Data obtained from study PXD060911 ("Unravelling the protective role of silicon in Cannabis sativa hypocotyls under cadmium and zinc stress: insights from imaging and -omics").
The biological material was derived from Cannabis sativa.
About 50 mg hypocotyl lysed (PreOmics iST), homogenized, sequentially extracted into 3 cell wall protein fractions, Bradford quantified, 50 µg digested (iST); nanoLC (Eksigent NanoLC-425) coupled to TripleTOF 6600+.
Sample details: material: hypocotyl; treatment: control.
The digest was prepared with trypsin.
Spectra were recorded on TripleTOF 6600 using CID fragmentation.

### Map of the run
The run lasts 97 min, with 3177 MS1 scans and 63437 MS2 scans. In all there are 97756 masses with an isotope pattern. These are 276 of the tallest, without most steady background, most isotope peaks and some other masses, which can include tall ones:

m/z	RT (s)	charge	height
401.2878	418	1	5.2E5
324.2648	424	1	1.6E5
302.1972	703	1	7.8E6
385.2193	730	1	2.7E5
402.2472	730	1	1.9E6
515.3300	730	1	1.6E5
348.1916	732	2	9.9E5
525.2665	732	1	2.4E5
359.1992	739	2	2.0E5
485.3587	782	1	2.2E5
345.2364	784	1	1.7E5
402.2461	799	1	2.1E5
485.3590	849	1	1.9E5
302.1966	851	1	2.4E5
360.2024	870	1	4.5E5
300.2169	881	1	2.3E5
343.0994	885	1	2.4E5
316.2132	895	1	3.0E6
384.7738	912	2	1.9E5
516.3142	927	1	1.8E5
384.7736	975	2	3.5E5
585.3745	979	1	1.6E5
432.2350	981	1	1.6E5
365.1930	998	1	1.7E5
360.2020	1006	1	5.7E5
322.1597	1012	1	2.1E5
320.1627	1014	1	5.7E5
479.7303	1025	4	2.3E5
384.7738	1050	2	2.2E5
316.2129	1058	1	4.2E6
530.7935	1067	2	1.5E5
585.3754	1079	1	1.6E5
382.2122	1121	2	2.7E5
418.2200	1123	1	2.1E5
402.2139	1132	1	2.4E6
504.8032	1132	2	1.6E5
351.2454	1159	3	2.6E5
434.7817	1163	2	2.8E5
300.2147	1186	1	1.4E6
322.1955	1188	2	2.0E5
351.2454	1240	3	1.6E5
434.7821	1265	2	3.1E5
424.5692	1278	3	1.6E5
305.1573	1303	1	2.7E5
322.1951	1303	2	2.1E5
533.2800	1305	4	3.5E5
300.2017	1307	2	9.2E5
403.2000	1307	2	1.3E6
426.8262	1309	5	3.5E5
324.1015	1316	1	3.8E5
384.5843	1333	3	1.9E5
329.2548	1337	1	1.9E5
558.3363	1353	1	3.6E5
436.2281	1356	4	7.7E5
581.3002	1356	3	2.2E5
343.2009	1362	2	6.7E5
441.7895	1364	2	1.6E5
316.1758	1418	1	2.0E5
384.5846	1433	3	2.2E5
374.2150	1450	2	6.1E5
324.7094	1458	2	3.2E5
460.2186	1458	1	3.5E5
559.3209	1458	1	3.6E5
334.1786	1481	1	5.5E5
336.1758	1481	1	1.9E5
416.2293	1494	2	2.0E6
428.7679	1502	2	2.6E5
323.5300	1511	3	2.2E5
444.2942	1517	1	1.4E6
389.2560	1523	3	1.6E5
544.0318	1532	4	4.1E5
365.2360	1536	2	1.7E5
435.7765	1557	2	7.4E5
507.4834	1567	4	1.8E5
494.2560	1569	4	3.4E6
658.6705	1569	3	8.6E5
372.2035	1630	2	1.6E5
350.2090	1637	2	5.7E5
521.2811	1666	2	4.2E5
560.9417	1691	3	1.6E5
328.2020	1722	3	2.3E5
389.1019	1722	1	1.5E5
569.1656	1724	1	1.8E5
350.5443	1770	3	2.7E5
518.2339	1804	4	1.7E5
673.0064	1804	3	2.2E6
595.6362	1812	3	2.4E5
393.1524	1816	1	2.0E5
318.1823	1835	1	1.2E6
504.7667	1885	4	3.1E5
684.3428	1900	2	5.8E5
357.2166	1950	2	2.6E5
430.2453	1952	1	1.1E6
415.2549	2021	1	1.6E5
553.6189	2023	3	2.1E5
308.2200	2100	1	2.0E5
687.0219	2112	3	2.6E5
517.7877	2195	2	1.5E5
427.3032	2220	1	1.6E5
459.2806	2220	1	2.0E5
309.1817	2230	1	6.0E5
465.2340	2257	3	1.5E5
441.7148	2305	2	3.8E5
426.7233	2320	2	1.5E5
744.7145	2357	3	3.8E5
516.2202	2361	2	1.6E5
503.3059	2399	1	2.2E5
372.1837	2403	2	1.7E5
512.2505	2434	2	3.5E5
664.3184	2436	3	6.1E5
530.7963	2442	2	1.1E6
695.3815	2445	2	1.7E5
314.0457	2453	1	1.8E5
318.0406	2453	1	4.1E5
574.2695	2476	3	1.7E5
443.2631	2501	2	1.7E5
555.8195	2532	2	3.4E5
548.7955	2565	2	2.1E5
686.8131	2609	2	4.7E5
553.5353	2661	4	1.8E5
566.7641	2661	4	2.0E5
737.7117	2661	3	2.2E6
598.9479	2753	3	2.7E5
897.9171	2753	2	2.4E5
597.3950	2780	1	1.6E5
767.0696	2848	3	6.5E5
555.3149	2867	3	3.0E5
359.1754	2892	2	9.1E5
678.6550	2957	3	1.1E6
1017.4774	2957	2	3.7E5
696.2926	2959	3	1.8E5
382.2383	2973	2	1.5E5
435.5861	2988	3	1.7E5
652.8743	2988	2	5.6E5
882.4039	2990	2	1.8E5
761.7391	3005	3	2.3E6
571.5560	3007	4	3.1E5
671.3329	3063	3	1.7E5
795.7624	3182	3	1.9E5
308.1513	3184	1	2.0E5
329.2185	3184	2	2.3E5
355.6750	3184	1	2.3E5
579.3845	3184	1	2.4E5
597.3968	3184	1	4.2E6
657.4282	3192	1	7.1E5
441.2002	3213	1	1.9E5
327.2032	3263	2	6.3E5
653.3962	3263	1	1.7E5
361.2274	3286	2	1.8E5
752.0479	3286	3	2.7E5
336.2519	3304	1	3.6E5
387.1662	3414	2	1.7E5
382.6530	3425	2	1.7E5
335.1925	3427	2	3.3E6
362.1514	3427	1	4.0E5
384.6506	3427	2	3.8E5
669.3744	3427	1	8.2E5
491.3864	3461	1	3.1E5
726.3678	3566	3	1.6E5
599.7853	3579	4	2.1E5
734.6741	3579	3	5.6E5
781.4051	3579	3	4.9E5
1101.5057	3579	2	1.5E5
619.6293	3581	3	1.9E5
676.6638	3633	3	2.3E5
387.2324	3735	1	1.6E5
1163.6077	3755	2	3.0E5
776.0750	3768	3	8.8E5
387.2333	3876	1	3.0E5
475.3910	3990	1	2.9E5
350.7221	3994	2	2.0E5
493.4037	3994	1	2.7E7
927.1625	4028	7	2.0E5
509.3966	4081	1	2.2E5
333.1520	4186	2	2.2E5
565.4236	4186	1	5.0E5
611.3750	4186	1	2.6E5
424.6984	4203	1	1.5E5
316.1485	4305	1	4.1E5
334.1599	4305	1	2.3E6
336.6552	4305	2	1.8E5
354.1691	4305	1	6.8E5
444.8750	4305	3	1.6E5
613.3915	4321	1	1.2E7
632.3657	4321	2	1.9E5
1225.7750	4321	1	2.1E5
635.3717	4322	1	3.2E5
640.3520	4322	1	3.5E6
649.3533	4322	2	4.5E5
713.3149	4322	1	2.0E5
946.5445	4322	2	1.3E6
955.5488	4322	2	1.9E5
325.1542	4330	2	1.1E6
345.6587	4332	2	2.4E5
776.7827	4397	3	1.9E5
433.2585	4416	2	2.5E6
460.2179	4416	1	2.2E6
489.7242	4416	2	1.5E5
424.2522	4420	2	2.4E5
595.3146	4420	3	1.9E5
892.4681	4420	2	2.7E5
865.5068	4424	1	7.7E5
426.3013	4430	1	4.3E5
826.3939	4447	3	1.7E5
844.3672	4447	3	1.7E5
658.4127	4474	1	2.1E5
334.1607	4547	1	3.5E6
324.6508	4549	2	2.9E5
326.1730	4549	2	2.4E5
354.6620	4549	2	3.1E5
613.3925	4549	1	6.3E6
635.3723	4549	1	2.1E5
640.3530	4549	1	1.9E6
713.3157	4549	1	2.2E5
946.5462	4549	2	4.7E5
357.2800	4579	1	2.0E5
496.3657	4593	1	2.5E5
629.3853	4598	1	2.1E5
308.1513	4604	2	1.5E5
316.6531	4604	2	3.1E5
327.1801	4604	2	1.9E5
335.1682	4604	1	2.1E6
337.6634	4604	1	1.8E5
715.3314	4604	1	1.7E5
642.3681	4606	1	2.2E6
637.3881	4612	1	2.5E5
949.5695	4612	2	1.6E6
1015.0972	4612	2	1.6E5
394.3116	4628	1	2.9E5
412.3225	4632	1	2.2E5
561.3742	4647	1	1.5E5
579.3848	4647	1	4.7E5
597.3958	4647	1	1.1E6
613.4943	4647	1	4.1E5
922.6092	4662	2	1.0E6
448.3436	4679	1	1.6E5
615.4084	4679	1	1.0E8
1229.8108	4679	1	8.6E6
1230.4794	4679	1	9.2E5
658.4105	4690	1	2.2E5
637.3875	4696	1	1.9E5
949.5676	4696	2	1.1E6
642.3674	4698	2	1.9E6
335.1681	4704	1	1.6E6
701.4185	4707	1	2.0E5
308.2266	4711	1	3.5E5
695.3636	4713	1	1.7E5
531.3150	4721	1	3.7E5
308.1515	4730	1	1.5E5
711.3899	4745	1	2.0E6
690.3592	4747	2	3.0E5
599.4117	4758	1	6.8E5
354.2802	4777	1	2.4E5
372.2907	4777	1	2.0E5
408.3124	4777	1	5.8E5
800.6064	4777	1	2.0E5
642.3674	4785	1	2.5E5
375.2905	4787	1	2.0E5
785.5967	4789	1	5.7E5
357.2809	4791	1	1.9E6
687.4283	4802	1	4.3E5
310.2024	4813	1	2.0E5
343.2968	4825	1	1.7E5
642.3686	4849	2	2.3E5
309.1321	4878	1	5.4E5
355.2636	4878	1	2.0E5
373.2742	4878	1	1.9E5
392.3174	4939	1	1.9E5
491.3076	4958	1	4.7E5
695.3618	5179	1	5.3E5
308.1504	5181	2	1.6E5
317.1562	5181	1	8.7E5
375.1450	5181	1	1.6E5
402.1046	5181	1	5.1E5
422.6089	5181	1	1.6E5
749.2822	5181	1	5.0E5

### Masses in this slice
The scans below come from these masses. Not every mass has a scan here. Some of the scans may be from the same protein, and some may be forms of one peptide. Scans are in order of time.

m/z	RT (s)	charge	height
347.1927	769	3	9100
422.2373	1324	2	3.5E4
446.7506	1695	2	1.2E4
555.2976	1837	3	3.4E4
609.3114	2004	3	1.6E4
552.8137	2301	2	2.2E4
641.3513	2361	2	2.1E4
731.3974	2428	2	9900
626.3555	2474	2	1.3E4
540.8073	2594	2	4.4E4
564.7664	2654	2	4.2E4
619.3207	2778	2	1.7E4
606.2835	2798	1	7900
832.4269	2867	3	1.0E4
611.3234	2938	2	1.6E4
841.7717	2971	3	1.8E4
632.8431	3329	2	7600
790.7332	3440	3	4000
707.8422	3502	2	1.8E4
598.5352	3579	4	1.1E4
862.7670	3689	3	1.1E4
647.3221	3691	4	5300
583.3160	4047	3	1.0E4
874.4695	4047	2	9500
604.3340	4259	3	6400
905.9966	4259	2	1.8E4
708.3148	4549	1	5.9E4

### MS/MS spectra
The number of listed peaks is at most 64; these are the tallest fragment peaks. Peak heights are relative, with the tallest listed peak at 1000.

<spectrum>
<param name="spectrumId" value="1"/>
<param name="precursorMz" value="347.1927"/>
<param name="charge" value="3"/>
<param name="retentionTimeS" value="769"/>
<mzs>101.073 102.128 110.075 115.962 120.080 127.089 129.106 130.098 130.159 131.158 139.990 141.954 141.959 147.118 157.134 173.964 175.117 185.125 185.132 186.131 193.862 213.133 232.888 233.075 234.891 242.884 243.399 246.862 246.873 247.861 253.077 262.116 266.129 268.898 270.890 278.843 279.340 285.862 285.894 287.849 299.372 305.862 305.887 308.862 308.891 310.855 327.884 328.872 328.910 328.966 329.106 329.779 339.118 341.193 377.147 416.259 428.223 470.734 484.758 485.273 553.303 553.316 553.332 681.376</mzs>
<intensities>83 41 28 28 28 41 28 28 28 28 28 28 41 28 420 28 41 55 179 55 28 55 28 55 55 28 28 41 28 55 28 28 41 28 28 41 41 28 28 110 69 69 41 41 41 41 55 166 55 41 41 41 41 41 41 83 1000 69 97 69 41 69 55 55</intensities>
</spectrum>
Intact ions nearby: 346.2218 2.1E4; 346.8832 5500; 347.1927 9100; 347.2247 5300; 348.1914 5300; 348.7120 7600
Peaks accounted for:
imm. Q 101.073
a2 157.134
y1 175.117
b2 185.125
y5++ 341.193
y3 416.259
y7++ 428.223
y8++ 484.758
y4 553.316
y5 681.376
Leading candidate: ALSSQHQIR
Chance of being right: 70%
Competing matches: none of these (30%)
Source protein: Uncharacterized protein (LOC115717050, A0A803PP16), if the peptide is right

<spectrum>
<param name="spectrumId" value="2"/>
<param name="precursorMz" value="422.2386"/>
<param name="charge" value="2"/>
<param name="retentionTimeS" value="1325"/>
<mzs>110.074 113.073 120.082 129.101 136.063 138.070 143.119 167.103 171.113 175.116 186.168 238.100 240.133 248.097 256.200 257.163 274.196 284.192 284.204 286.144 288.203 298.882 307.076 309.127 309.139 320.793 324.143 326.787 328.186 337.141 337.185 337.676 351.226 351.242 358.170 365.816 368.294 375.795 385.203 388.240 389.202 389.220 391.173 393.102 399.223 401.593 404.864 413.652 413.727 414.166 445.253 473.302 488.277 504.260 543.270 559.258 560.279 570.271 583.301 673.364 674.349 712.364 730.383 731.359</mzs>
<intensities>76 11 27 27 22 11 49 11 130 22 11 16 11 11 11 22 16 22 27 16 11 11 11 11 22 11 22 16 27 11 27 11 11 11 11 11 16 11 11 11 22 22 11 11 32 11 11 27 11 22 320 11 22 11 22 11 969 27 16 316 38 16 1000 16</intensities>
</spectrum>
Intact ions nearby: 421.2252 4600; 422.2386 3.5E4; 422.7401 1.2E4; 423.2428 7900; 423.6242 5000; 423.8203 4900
Peaks accounted for:
a2 143.119
b2 171.113
y1 175.116
a3 256.200
y2-NH3 257.163
b3 284.192
GID internal 286.144
y6-H2O++ 328.186
y6++ 337.185
b4 399.223
precursor-NH3++ 413.727
y4 445.253
y5 560.279
y6 673.364
y7-H2O 712.364
y7 730.383
Leading candidate: LGIDGNVR
Chance of being right: 99%
Source protein: Bulb-type lectin domain-containing protein (G4B88_009940, A0A7J6DN98)

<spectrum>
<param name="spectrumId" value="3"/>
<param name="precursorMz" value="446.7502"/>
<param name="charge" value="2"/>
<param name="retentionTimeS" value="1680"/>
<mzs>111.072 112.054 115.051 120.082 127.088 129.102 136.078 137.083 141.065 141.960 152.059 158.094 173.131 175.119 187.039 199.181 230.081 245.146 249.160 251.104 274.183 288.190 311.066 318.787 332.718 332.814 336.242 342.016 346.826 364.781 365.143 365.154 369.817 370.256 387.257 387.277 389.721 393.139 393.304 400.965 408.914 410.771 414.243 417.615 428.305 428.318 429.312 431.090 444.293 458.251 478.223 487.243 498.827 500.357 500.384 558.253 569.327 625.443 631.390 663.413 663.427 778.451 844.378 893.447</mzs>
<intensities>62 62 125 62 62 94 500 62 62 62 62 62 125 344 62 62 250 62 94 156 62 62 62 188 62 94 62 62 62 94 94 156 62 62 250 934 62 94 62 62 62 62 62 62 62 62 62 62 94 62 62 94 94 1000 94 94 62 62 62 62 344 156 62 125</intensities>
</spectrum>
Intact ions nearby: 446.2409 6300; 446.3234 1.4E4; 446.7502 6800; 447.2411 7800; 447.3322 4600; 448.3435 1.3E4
Peaks accounted for:
b2 115.051
imm. Y 136.078
imm. Y M+1 137.083
y1-NH3 158.094
y1 175.119
b3 230.081
y2 274.183
a4 365.143
y3-NH3 370.256
y3 387.277
y6++ 389.721
b4 393.139
y4 500.357
y5 663.413
y6 778.451
Leading candidate: GGDYIIVR
Chance of being right: 99%
Source protein: Uncharacterized protein (G4B88_000475, A0A7J6EMN3)

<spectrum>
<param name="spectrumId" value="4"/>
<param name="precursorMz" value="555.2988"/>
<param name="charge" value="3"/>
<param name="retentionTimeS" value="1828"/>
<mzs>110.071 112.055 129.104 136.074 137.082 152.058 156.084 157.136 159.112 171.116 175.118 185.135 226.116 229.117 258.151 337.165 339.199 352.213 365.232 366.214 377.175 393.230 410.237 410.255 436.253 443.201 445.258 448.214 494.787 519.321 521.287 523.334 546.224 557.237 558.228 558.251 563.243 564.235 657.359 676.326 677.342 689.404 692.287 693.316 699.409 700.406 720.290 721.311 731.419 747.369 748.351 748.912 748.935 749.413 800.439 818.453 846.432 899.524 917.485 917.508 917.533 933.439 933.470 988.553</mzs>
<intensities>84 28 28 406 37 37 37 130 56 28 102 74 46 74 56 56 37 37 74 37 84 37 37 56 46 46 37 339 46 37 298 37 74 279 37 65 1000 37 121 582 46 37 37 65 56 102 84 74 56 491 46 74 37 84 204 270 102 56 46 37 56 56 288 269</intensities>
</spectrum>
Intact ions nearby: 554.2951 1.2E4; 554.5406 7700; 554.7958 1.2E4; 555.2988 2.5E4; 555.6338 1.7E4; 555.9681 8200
Peaks accounted for:
imm. H 110.071
a2 157.136
VA internal 171.116
y1 175.118
b2 185.135
QP internal 226.116
ID internal 229.117
AHQ internal 337.165
QPI internal 339.199
a4 365.232
b7++ 366.214
y3 377.175
b4 393.230
y4 448.214
b10++ 494.787
b5 521.287
y5-NH3 546.224
y5 563.243
y6 676.326
b7 731.419
y7 747.369
b8-H2O 800.439
b8 818.453
y8 846.432
b9-H2O 899.524
b9 917.533
y9 933.470
b10 988.553
Leading candidate: ALAHQPISVAIDASDR
Chance of being right: 99%
Source protein: Uncharacterized protein (G4B88_000475, A0A7J6EMN3)

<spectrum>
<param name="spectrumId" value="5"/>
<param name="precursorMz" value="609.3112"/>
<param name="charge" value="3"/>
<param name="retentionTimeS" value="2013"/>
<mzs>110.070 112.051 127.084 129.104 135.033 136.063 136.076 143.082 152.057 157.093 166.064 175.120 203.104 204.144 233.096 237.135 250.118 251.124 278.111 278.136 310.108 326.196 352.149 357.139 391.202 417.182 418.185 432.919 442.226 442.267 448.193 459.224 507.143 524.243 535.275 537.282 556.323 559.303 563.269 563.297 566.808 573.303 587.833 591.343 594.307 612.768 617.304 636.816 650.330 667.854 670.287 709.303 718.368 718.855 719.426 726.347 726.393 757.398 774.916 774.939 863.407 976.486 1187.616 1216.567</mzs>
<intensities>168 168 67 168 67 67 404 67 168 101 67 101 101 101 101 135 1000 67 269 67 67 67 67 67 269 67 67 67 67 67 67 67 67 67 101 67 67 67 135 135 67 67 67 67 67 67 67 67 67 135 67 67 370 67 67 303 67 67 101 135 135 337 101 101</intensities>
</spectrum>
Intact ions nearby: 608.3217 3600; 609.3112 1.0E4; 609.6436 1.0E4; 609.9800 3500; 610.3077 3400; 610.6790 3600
Peaks accounted for:
imm. H 110.070
y1-H2O 129.104
imm. Y 136.076
TT internal 203.104
a2 250.118
a2 M+1 251.124
b2 278.111
b3 391.202
y5-NH3 459.224
y6 563.269
y11++ 566.808
y12++ 617.304
y13++ 667.854
y7-NH3 709.303
y14++ 718.368
y7 726.347
y15++ 774.916
y8 863.407
y9 976.486
y12-NH3 1216.567
Leading candidate: NYLTTTGVLHYSNSAGK
Chance of being right: 99%
Source protein: L-ascorbate oxidase homolog (LOC115698911, A0AB40EA70)

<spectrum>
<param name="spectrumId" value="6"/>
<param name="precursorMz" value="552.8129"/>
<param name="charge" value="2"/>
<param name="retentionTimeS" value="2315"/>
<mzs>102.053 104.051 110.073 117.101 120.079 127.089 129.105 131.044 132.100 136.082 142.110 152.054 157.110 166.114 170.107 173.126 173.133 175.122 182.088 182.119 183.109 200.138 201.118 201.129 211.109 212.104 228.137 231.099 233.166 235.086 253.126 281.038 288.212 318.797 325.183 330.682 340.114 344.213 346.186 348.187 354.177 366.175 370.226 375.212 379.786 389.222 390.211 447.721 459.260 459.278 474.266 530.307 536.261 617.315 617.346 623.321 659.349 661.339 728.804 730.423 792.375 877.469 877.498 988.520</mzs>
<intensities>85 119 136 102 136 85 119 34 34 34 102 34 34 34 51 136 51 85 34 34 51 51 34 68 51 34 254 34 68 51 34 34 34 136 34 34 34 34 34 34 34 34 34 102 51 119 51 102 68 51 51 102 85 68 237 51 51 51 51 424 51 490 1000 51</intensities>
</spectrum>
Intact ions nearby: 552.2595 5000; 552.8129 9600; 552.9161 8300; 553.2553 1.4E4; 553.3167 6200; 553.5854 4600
Peaks accounted for:
imm. F 120.079
y1-H2O 157.110
LS-CO internal 173.133
y1 175.122
a2 200.138
LS internal 201.129
b2-NH3 211.109
b2 228.137
y3 346.186
b3 375.212
QFL internal 389.222
y4 459.260
y5 530.307
y6 617.346
y7 730.423
y8 877.498
y9-NH3 988.520
Leading candidate: VQFLSAINGR
Chance of being right: 99%
Source protein: Pectin acetylesterase (F8388_000540, A0A7J6EZU3)

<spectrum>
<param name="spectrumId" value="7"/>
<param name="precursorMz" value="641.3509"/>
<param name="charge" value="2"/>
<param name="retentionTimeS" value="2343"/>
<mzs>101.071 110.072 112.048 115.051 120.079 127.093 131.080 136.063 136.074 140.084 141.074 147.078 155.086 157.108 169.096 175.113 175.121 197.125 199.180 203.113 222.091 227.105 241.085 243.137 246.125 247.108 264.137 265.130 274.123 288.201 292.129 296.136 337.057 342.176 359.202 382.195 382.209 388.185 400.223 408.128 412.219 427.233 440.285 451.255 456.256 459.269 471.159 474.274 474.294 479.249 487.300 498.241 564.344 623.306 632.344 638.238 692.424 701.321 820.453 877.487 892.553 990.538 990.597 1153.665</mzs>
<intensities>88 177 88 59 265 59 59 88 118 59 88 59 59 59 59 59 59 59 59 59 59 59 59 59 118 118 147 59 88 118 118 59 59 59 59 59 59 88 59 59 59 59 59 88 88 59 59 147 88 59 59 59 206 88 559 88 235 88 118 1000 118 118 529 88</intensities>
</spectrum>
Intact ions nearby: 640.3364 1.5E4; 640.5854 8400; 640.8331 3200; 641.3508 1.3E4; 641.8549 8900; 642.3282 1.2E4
Peaks accounted for:
a1 101.071
imm. Y 136.074
y1-H2O 157.108
y1 175.121
a2 264.137
b2-H2O 274.123
y2 288.201
b2 292.129
b3-NH3 388.185
LGQQ internal 427.233
y3 451.255
y4 564.344
precursor-H2O++ 632.344
y5 692.424
b6-NH3 701.321
y6 820.453
y7 877.487
y8 990.597
y9 1153.665
Leading candidate: QYLGQQLYLR
Chance of being right: 99%
Source protein: L-ascorbate oxidase homolog (LOC115698911, A0AB40EA70)

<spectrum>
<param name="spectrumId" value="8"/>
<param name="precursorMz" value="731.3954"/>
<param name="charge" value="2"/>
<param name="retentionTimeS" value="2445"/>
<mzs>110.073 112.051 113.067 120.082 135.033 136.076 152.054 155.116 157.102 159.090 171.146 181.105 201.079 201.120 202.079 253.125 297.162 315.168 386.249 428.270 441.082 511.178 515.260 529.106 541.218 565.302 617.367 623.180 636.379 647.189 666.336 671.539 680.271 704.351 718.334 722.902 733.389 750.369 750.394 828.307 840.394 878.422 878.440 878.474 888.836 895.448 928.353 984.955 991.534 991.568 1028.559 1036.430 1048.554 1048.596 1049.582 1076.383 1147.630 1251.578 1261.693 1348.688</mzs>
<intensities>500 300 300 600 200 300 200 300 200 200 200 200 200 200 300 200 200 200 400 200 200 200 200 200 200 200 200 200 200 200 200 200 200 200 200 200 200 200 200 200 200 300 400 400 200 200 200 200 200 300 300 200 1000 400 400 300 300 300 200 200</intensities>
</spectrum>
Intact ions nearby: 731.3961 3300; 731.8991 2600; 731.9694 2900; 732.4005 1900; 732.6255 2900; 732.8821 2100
Peaks accounted for:
imm. F 120.082
b2 201.120
b3-H2O 297.162
b3 315.168
y10-H2O++ 565.302
y12-NH3++ 666.336
precursor-NH3++ 722.902
y6 750.394
y7 878.440
b9-H2O 895.448
y8 991.534
y9 1048.554
y10 1147.630
y11 1261.693
y12 1348.688
Leading candidate: ISNVGIQNSLNFR
Chance of being right: 50%
Competing matches: ISNVGLQNSLNFR (50%)
Mass alone cannot separate the I and L versions.
Source protein: L-ascorbate oxidase homolog (LOC115698911, A0AB40EA70)

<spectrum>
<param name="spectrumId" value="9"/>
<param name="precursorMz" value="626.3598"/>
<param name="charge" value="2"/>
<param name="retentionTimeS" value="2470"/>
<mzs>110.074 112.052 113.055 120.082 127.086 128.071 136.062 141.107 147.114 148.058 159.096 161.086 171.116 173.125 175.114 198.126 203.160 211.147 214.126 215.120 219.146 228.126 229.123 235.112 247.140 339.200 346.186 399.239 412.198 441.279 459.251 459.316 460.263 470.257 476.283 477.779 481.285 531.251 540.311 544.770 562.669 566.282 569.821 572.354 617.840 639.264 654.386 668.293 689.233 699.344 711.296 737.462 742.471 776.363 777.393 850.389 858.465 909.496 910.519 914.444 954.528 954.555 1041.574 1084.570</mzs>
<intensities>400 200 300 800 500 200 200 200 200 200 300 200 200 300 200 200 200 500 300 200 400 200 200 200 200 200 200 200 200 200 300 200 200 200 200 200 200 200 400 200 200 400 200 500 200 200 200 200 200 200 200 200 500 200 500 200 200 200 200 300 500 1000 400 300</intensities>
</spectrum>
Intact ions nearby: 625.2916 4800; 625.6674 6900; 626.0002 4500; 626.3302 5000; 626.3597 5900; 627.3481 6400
Peaks accounted for:
y1 175.114
b2 211.147
y2-NH3 215.120
y3 346.186
y4 459.251
y9++ 477.779
y11++ 569.821
y5 572.354
precursor-NH3++ 617.840
y7 742.471
y9 954.528
y10 1041.574
Leading candidate: LPSPDGILINGR
Chance of being right: 95%
Source protein: L-ascorbate oxidase homolog (LOC115698911, A0AB40EA70)

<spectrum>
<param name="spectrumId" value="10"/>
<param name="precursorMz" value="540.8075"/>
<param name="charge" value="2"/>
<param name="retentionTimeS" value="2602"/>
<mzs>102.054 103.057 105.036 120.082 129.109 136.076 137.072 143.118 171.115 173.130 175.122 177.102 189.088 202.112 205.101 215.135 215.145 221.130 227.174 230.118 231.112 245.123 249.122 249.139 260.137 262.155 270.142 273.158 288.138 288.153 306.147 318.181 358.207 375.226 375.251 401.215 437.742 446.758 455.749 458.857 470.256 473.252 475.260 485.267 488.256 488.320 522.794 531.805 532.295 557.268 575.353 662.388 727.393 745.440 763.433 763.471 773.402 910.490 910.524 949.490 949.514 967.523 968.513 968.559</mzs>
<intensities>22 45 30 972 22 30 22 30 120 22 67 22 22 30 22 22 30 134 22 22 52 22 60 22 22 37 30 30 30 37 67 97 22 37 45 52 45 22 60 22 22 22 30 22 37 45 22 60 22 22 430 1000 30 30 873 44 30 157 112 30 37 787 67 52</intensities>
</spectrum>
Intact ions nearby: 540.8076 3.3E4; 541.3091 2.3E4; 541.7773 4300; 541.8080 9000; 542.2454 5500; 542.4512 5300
Peaks accounted for:
imm. F 120.082
a2 143.118
b2 171.115
y1 175.122
GF-CO internal 177.102
TS internal 189.088
GF internal 205.101
FT-CO internal 221.130
LL internal 227.174
FT-H2O internal 231.112
y2-NH3 245.123
FT internal 249.122
y2 262.155
SSL-H2O internal 270.142
GFT-H2O internal 288.138
SSL internal 288.153
GFT internal 306.147
b3 318.181
y3-NH3 358.207
y3 375.226
b4-H2O 401.215
y8-H2O++ 446.758
y8++ 455.749
y9-H2O++ 475.260
b5-H2O 488.256
y4 488.320
precursor-H2O++ 531.805
precursor-NH3++ 532.295
y5 575.353
y6 662.388
y7-H2O 745.440
y7 763.433
y8 910.490
y9-H2O 949.514
y9 967.523
y9 M+1 968.513
Leading candidate: LGFTSSLLSR
Chance of being right: 99%
Source protein: a variant or close relative of Peptidase A1 domain-containing protein (G4B88_008341, A0A7J6G7A7)

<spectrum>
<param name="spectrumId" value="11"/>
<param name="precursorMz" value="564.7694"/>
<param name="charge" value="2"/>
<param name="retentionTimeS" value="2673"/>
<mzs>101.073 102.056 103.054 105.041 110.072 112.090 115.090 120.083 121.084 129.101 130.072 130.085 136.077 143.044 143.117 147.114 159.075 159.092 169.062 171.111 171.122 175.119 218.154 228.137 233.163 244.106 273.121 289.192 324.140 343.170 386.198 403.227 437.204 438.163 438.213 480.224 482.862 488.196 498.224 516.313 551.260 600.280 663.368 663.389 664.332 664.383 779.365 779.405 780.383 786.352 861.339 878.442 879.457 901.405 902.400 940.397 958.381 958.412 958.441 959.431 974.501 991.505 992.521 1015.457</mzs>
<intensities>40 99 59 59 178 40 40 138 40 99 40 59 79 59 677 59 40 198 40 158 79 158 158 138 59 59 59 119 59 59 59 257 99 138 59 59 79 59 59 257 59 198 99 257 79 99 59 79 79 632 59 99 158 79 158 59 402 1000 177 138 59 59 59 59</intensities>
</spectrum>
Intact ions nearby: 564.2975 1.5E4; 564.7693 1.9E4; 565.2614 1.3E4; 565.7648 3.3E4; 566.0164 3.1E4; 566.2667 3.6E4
Peaks accounted for:
imm. R-NH3 112.090
imm. F 120.083
imm. Y 136.077
a2 143.117
imm. W 159.092
b2 171.111
y1 175.119
b3 228.137
y2-NH3 273.121
b4 343.170
y3 437.204
y3 M+1 438.213
y4 600.280
y5 786.352
y6 901.405
y7-H2O 940.397
y7 958.412
y7 M+1 959.431
Leading candidate: AVGDWYFDR
Chance of being right: 90%
Source protein: Pectin acetylesterase (F8388_000540, A0A7J6EZU3)

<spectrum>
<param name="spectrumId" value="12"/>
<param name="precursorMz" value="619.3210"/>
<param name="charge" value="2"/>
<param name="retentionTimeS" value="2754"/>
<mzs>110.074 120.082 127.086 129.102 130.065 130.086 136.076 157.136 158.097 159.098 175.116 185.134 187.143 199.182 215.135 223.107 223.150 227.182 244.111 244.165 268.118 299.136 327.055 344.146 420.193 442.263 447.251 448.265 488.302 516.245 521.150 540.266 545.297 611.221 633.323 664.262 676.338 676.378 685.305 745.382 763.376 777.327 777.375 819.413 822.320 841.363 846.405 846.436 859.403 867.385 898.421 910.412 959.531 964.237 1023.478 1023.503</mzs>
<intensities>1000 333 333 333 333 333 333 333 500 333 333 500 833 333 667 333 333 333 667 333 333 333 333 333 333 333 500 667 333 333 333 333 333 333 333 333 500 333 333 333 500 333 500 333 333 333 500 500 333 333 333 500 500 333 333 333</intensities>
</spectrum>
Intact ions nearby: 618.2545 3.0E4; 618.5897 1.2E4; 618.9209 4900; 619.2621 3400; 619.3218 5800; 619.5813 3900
Peaks accounted for:
y1-NH3 158.097
y1 175.116
a2 187.143
b2 215.135
y4 488.302
y5 545.297
y6 676.338
y7-H2O 745.382
y7 763.376
y8-CH4SO 846.405
y8 910.412
y9 1023.503
Leading candidate: TLLM(+15.99)SMGEALR
Chance of being right: 99%
Source protein: Sedoheptulose-1,7-bisphosphatase, chloroplastic (G4B88_004180, A0A7J6DMI2)

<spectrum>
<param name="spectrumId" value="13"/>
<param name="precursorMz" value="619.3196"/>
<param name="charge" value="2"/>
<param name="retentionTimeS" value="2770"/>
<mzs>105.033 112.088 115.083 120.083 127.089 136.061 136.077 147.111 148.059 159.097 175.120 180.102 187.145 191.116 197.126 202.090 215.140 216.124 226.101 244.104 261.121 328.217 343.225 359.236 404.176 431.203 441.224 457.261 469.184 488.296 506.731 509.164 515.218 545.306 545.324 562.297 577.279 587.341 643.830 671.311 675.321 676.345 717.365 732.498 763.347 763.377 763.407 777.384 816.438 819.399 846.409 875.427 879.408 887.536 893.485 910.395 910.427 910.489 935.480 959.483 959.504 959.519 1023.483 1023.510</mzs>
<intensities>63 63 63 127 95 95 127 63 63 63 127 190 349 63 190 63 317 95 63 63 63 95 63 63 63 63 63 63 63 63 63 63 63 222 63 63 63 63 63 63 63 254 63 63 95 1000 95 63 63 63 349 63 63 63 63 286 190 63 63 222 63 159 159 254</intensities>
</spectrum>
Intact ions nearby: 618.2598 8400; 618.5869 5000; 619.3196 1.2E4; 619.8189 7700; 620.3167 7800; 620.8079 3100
Same precursor as scan 12 and at about the same time. Recurring here: that scan's b2, y1, y4, y5, y6, y7, y8 and y9.
Peaks accounted for:
imm. R-NH3 112.088
y1 175.120
a2 187.145
b2-H2O 197.126
b2 215.140
b3 328.217
y3 359.236
b4-H2O 457.261
y4 488.296
y5 545.306
b5 562.297
b6-H2O 675.321
y6 676.345
y7 763.377
y8-CH4SO 846.409
b8 879.408
y8 910.427
y9-CH4SO 959.504
y9 1023.483
Leading candidate: TLLM(+15.99)SMGEALR
Chance of being right: 99%
Source protein: Sedoheptulose-1,7-bisphosphatase, chloroplastic (G4B88_004180, A0A7J6DMI2)

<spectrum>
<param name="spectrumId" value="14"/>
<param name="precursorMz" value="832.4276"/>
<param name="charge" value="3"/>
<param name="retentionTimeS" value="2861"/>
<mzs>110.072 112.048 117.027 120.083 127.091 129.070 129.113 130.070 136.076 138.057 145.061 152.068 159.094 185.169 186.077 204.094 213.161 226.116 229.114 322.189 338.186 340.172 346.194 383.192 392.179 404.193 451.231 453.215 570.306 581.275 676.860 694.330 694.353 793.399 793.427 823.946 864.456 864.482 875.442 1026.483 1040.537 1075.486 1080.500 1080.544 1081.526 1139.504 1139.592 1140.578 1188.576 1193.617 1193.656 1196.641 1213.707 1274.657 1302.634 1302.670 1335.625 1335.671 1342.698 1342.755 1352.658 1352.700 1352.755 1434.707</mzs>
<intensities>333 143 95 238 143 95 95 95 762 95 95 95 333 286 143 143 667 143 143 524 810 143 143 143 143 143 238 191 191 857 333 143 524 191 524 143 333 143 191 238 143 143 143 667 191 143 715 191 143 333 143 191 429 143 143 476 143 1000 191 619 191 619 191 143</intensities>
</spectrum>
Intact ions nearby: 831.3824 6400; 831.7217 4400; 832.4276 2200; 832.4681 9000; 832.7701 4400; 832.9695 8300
Peaks accounted for:
imm. R 129.113
imm. Y 136.076
b3-H2O 226.116
y2 338.186
YLD internal 392.179
y3 453.215
b13++ 570.306
y5 581.275
y6 694.353
y7 793.427
y8 864.456
b12 1026.483
y10 1080.544
b13 1139.592
b13 M+1 1140.578
y11 1193.617
a14 1274.657
b14 1302.634
Leading candidate: VGSVGDRPSGGGLYLDTAVLGADYR
Chance of being right: 90%
Source protein: a variant or close relative of L-ascorbate oxidase homolog (LOC115698911, A0AB40EA70)

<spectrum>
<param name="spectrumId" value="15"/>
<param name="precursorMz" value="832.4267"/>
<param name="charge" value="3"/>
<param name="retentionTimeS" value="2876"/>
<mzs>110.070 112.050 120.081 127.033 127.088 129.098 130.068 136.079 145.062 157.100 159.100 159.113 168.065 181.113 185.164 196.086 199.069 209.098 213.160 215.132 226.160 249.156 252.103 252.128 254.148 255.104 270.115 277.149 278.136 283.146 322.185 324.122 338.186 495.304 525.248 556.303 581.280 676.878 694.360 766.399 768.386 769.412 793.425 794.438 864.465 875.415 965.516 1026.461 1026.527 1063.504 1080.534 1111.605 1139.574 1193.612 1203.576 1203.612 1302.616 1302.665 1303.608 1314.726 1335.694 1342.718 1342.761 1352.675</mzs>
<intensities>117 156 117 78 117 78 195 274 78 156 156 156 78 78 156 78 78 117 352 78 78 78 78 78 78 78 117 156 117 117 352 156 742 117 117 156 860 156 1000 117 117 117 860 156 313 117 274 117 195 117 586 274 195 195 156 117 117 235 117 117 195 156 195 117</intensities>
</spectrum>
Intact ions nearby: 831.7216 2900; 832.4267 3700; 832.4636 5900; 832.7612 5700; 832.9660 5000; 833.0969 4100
The same precursor as scan 14 and at about the same time. The peaks in common include that scan's b13, y2, y5, y6, y7, y8, y10 and y11.
Peaks accounted for:
a2 129.098
imm. Y 136.079
GS internal 145.062
b2 157.100
VL-CO internal 185.164
VL internal 213.160
y2 338.186
y5 581.280
y6 694.360
b8 768.386
y7 793.425
y7 M+1 794.438
y8 864.465
y9 965.516
b12 1026.527
y10-NH3 1063.504
y10 1080.534
a13 1111.605
b13 1139.574
y11 1193.612
b14 1302.665
Leading candidate: VGSVGDRPSGGGLYLDTAVLGADYR
Chance of being right: 99%
Source protein: a variant or close relative of L-ascorbate oxidase homolog (LOC115698911, A0AB40EA70)

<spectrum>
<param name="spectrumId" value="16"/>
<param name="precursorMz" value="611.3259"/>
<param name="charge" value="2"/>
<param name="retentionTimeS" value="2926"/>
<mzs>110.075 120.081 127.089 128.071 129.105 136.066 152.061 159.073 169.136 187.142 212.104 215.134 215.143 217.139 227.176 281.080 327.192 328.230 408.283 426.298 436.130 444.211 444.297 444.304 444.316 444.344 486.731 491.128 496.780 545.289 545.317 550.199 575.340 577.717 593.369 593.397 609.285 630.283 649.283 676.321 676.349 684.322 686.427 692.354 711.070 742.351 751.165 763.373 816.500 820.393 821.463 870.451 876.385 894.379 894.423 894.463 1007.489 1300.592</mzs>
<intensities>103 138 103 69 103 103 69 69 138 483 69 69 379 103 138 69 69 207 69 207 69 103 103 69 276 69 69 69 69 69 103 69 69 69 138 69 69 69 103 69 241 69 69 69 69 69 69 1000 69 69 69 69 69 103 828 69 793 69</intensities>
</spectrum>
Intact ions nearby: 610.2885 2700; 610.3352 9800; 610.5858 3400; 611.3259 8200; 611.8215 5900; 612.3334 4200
Compared with scan 13, the neutral mass is about 15.99 Da lighter. Recurring here: scan 13's b2, y5, y6 and y7. Moved by the same mass: that scan's y8 to 894.423, y9 to 1007.489.
Peaks accounted for:
a2 187.142
b2 215.143
LL internal 227.176
b3 328.230
y5 545.317
y6 676.349
y7 763.373
y8-H2O 876.385
y8 894.423
y9 1007.489
Leading candidate: TLLMSMGEALR
Chance of being right: 99%
Source protein: Sedoheptulose-1,7-bisphosphatase, chloroplastic (G4B88_004180, A0A7J6DMI2)

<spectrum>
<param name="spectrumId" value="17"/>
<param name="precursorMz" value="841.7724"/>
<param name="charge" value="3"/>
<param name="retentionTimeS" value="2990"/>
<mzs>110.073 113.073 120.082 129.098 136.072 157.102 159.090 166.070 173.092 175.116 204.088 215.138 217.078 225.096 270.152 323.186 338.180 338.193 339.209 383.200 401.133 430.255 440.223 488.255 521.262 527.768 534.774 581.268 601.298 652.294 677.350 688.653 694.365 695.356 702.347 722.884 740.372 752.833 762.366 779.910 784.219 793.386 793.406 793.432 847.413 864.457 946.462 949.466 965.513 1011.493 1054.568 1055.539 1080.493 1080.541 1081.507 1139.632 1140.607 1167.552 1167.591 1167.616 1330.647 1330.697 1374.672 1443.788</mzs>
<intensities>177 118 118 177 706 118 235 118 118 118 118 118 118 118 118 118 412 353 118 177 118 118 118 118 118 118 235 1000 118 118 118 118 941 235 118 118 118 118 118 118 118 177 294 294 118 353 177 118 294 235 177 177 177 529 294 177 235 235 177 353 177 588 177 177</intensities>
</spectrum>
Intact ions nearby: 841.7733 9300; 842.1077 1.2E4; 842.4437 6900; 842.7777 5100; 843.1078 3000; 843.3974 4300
Peaks accounted for:
a2 129.098
b2 157.102
TA internal 173.092
y1 175.116
y2 338.180
b4-H2O 339.209
ADRP internal 440.223
b12++ 527.768
y5 581.268
y6-NH3 677.350
y6 694.365
b16++ 779.910
y7 793.432
y8-NH3 847.413
y8 864.457
y9 965.513
b12 1054.568
y10 1080.541
a13 1139.632
y22++ 1140.607
b13 1167.616
b14 1330.697
b15 1443.788
Leading candidate: VGSIADRPSGGGLYLDTAVLGADYR
Chance of being right: 99%
Source protein: L-ascorbate oxidase homolog (LOC115698911, A0AB40EA70)

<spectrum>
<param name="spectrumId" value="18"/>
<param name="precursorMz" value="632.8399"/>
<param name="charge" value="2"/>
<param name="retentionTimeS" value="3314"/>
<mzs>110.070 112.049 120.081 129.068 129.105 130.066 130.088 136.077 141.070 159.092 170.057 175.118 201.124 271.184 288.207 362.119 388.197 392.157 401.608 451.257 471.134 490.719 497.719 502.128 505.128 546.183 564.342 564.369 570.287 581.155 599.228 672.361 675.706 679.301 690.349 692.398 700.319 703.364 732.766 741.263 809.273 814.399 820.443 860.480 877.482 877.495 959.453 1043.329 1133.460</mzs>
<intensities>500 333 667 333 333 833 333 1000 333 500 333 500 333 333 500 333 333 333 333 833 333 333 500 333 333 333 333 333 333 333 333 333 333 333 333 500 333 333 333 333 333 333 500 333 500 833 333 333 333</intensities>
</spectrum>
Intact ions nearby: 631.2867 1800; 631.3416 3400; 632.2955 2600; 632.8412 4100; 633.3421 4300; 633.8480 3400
Compared with scan 7, the neutral mass is about 17.02 Da lighter. Shared peaks include scan 7's y1, y2, y3, y4, y6 and y7.
Peaks accounted for:
imm. Y 136.077
y1 175.118
y2-NH3 271.184
y2 288.207
b3 388.197
y3 451.257
y4 564.342
y5 692.398
b7 814.399
y6 820.443
y7-NH3 860.480
y7 877.495
b8-H2O 959.453
Leading candidate: (-17.03)-QYLGQQLYLR
Chance of being right: 99%
Source protein: L-ascorbate oxidase homolog (LOC115698911, A0AB40EA70)

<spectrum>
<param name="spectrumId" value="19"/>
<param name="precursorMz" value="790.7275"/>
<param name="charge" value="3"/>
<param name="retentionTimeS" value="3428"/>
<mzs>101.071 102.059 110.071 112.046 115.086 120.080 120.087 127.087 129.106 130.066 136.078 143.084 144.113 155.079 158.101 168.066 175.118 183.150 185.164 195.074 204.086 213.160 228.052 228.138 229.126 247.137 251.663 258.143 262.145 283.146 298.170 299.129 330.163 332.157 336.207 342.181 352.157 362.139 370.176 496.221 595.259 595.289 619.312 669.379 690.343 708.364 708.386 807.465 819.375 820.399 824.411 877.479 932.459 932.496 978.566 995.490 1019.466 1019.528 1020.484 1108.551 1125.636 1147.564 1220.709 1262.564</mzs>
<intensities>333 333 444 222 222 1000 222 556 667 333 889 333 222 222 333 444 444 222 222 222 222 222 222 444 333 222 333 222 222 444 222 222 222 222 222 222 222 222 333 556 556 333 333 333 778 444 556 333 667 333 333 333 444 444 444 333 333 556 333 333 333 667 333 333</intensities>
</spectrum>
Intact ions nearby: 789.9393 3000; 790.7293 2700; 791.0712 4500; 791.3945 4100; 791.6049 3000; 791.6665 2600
Peaks accounted for:
imm. Q 101.071
imm. H 110.071
y1 175.118
SIE internal 330.163
b5 496.221
b6 595.289
y5 619.312
y6 690.343
b7 708.364
b8 807.465
y7 819.375
y8 932.459
b10 995.490
y9 1019.528
b11 1108.551
y10 1147.564
y11 1262.564
Leading candidate: HADATVLVMGLDQSIEAESLDR
Chance of being right: 99%
Source protein: Fibronectin type III-like domain-containing protein (LOC115724183, A0A803Q4V2)

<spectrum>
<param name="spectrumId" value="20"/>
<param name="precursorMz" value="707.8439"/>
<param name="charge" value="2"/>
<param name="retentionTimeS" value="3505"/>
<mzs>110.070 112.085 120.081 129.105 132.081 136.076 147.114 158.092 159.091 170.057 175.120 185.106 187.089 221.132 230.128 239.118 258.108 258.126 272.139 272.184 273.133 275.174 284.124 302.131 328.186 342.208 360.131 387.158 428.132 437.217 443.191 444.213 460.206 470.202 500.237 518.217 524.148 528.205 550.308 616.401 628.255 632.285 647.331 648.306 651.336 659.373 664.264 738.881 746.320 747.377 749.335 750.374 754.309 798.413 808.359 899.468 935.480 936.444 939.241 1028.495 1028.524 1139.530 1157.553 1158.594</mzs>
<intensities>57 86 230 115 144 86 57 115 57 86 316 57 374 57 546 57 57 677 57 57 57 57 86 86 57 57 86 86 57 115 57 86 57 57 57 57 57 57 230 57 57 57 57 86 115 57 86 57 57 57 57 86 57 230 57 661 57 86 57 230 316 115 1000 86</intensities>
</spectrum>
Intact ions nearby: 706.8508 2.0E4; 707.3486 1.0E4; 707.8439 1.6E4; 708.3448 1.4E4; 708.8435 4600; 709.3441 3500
Peaks accounted for:
imm. R-NH3 112.085
imm. F 120.081
y1-NH3 158.092
imm. W 159.091
y1 175.120
a2 230.128
b2 258.126
y2-H2O 272.139
b3 387.158
y3 437.217
y4 550.308
y5 651.336
b6-H2O 746.320
y6 798.413
y7 899.468
y8 1028.495
y9-H2O 1139.530
y9 1157.553
Leading candidate: AWEETFTLFDR
Chance of being right: 99%
Source protein: Bulb-type lectin domain-containing protein (G4B88_009940, A0A7J6DN98)

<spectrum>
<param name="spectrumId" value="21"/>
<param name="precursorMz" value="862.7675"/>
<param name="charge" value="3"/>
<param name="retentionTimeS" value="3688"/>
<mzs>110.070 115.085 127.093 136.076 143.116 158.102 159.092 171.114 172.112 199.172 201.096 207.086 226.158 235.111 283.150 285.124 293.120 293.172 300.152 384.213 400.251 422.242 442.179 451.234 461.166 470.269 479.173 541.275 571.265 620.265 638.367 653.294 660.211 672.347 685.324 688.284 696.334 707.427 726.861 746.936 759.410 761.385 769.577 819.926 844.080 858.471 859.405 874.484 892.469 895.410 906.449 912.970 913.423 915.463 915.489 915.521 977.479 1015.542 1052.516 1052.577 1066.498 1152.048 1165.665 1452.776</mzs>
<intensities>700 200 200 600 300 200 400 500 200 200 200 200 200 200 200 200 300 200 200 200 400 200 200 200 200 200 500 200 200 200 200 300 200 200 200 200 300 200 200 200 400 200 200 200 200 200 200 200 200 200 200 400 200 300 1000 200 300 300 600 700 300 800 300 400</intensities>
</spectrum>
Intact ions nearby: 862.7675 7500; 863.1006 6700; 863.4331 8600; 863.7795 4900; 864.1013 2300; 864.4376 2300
Peaks accounted for:
imm. H 110.070
y2-NH3++ 115.085
imm. Y 136.076
a2 143.116
imm. W 159.092
b2 171.114
YE internal 293.120
GIE internal 300.152
y4 400.251
EALH internal 451.234
b5 470.269
EGYE internal 479.173
y7 672.347
y15++ 726.861
y8 759.410
y16++ 819.926
y9 858.471
y17++ 912.970
y10 915.489
y18++ 977.479
y11 1052.577
y21++ 1152.048
y12 1165.665
y15 1452.776
Leading candidate: LGIEGYEWWSEALHGVSNTGPGVK
Chance of being right: 99%
Source protein: Fibronectin type III-like domain-containing protein (LOC115724183, A0A803Q4V2)

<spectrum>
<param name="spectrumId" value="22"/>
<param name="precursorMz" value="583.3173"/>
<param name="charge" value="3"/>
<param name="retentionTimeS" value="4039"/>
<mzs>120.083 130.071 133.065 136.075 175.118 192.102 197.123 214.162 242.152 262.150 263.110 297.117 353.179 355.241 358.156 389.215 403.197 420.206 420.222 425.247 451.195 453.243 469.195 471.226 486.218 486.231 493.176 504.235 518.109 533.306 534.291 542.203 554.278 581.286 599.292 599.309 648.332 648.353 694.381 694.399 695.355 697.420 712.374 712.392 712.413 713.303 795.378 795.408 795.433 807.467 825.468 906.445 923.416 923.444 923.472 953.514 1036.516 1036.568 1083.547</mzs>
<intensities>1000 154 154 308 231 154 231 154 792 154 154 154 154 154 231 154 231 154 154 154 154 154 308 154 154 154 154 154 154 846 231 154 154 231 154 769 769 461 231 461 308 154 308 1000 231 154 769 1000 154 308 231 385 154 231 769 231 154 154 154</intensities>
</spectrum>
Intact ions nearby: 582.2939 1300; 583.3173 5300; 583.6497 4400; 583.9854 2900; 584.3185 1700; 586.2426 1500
Peaks accounted for:
imm. F 120.083
y1 175.118
a2 214.162
b2 242.152
y2 262.150
b3-H2O 353.179
IED internal 358.156
LQF internal 389.215
y4-NH3 403.197
y4 420.222
y8-H2O++ 453.243
b4-NH3 469.195
b4 486.218
y5 533.306
b5-H2O 581.286
b5 599.309
y6 648.332
b6-H2O 694.381
b6-NH3 695.355
b6 712.392
y7 795.408
b7-H2O 807.467
b7 825.468
y8-NH3 906.445
y8 923.444
b8 953.514
y9 1036.516
b9-NH3 1083.547
Leading candidate: QIEDILLQFDLASSR
Chance of being right: 99%
Source protein: Peptidase A1 domain-containing protein (G4B88_008341, A0A7J6G7A7)

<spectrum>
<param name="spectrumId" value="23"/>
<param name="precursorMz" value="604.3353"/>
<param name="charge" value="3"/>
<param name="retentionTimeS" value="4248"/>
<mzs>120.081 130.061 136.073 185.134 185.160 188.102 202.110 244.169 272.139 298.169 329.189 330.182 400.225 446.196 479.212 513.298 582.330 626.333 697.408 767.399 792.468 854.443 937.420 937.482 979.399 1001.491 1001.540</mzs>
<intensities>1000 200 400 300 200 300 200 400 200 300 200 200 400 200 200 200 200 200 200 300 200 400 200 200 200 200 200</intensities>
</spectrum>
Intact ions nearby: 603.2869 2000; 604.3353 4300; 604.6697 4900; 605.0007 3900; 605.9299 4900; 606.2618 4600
Peaks accounted for:
imm. F 120.081
IA internal 185.134
a2 188.102
y2 244.169
b3 329.189
b4 400.225
b5 513.298
b7 697.408
y7 767.399
b8-H2O 792.468
y8 854.443
y9 1001.491
Leading candidate: NTIALPSLFSAAFSFPK
Chance of being right: 99%
Source protein: Peptidase A1 domain-containing protein (G4B88_008341, A0A7J6G7A7)

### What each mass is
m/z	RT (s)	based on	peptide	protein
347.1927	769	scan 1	ALSSQHQIR (uncertain)	Uncharacterized protein (A0A803PP16), if the peptide is right
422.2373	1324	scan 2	LGIDGNVR	Bulb-type lectin domain-containing protein (A0A7J6DN98)
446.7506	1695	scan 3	GGDYIIVR	Uncharacterized protein (A0A7J6EMN3)
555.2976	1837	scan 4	ALAHQPISVAIDASDR	Uncharacterized protein (A0A7J6EMN3)
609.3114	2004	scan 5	NYLTTTGVLHYSNSAGK	L-ascorbate oxidase homolog (A0AB40EA70)
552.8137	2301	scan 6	VQFLSAINGR	Pectin acetylesterase (A0A7J6EZU3)
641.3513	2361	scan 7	QYLGQQLYLR	L-ascorbate oxidase homolog (A0AB40EA70)
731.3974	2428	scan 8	ISNVGIQNSLNFR (I or L uncertain)	L-ascorbate oxidase homolog (A0AB40EA70)
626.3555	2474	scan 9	LPSPDGILINGR	L-ascorbate oxidase homolog (A0AB40EA70)
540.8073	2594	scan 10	LGFTSSLLSR	a variant or close relative of Peptidase A1 domain-containing protein (A0A7J6G7A7)
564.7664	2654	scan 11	AVGDWYFDR	Pectin acetylesterase (A0A7J6EZU3)
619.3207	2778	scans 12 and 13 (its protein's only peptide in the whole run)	TLLM(+15.99)SMGEALR	Sedoheptulose-1,7-bisphosphatase, chloroplastic (A0A7J6DMI2) (rests on one peptide)
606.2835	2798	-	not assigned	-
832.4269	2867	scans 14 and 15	VGSVGDRPSGGGLYLDTAVLGADYR	a variant or close relative of L-ascorbate oxidase homolog (A0AB40EA70)
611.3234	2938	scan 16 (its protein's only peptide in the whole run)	TLLMSMGEALR	Sedoheptulose-1,7-bisphosphatase, chloroplastic (A0A7J6DMI2) (rests on one peptide)
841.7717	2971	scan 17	VGSIADRPSGGGLYLDTAVLGADYR	L-ascorbate oxidase homolog (A0AB40EA70)
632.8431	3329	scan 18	(-17.03)-QYLGQQLYLR	L-ascorbate oxidase homolog (A0AB40EA70)
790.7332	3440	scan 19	HADATVLVMGLDQSIEAESLDR	Fibronectin type III-like domain-containing protein (A0A803Q4V2)
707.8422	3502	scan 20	AWEETFTLFDR	Bulb-type lectin domain-containing protein (A0A7J6DN98)
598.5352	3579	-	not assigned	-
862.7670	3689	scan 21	LGIEGYEWWSEALHGVSNTGPGVK	Fibronectin type III-like domain-containing protein (A0A803Q4V2)
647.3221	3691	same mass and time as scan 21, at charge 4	LGIEGYEWWSEALHGVSNTGPGVK	Fibronectin type III-like domain-containing protein (A0A803Q4V2)
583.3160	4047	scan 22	QIEDILLQFDLASSR	Peptidase A1 domain-containing protein (A0A7J6G7A7)
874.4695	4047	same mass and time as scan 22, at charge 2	QIEDILLQFDLASSR	Peptidase A1 domain-containing protein (A0A7J6G7A7)
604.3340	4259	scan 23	NTIALPSLFSAAFSFPK	Peptidase A1 domain-containing protein (A0A7J6G7A7)
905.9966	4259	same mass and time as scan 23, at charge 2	NTIALPSLFSAAFSFPK	Peptidase A1 domain-containing protein (A0A7J6G7A7)
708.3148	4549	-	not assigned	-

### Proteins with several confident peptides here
- Scans 2 and 20: 2 peptides of Bulb-type lectin domain-containing protein (G4B88_009940, A0A7J6DN98). These scans cover residues 284-291 and 303-313 of its 844 residues.
- Scans 3 and 4: 2 peptides of Uncharacterized protein (G4B88_000475, A0A7J6EMN3). These scans cover residues 648-663 and 1009-1016 of its 1372 residues.
- Scans 5, 7, 8, 9, 14, 15, 17 and 18: 6 peptides of L-ascorbate oxidase homolog (LOC115698911, A0AB40EA70) or of its close relatives.
- Scans 6 and 11: 2 peptides of Pectin acetylesterase (F8388_000540, A0A7J6EZU3). These scans cover residues 289-298 and 339-347 of its 369 residues.
- Scans 10, 22 and 23: 3 peptides of Peptidase A1 domain-containing protein (G4B88_008341, A0A7J6G7A7) or of its close relatives.
- Scans 19 and 21: 2 peptides of Fibronectin type III-like domain-containing protein (LOC115724183, A0A803Q4V2). These scans cover residues 90-113 and 489-510 of its 784 residues.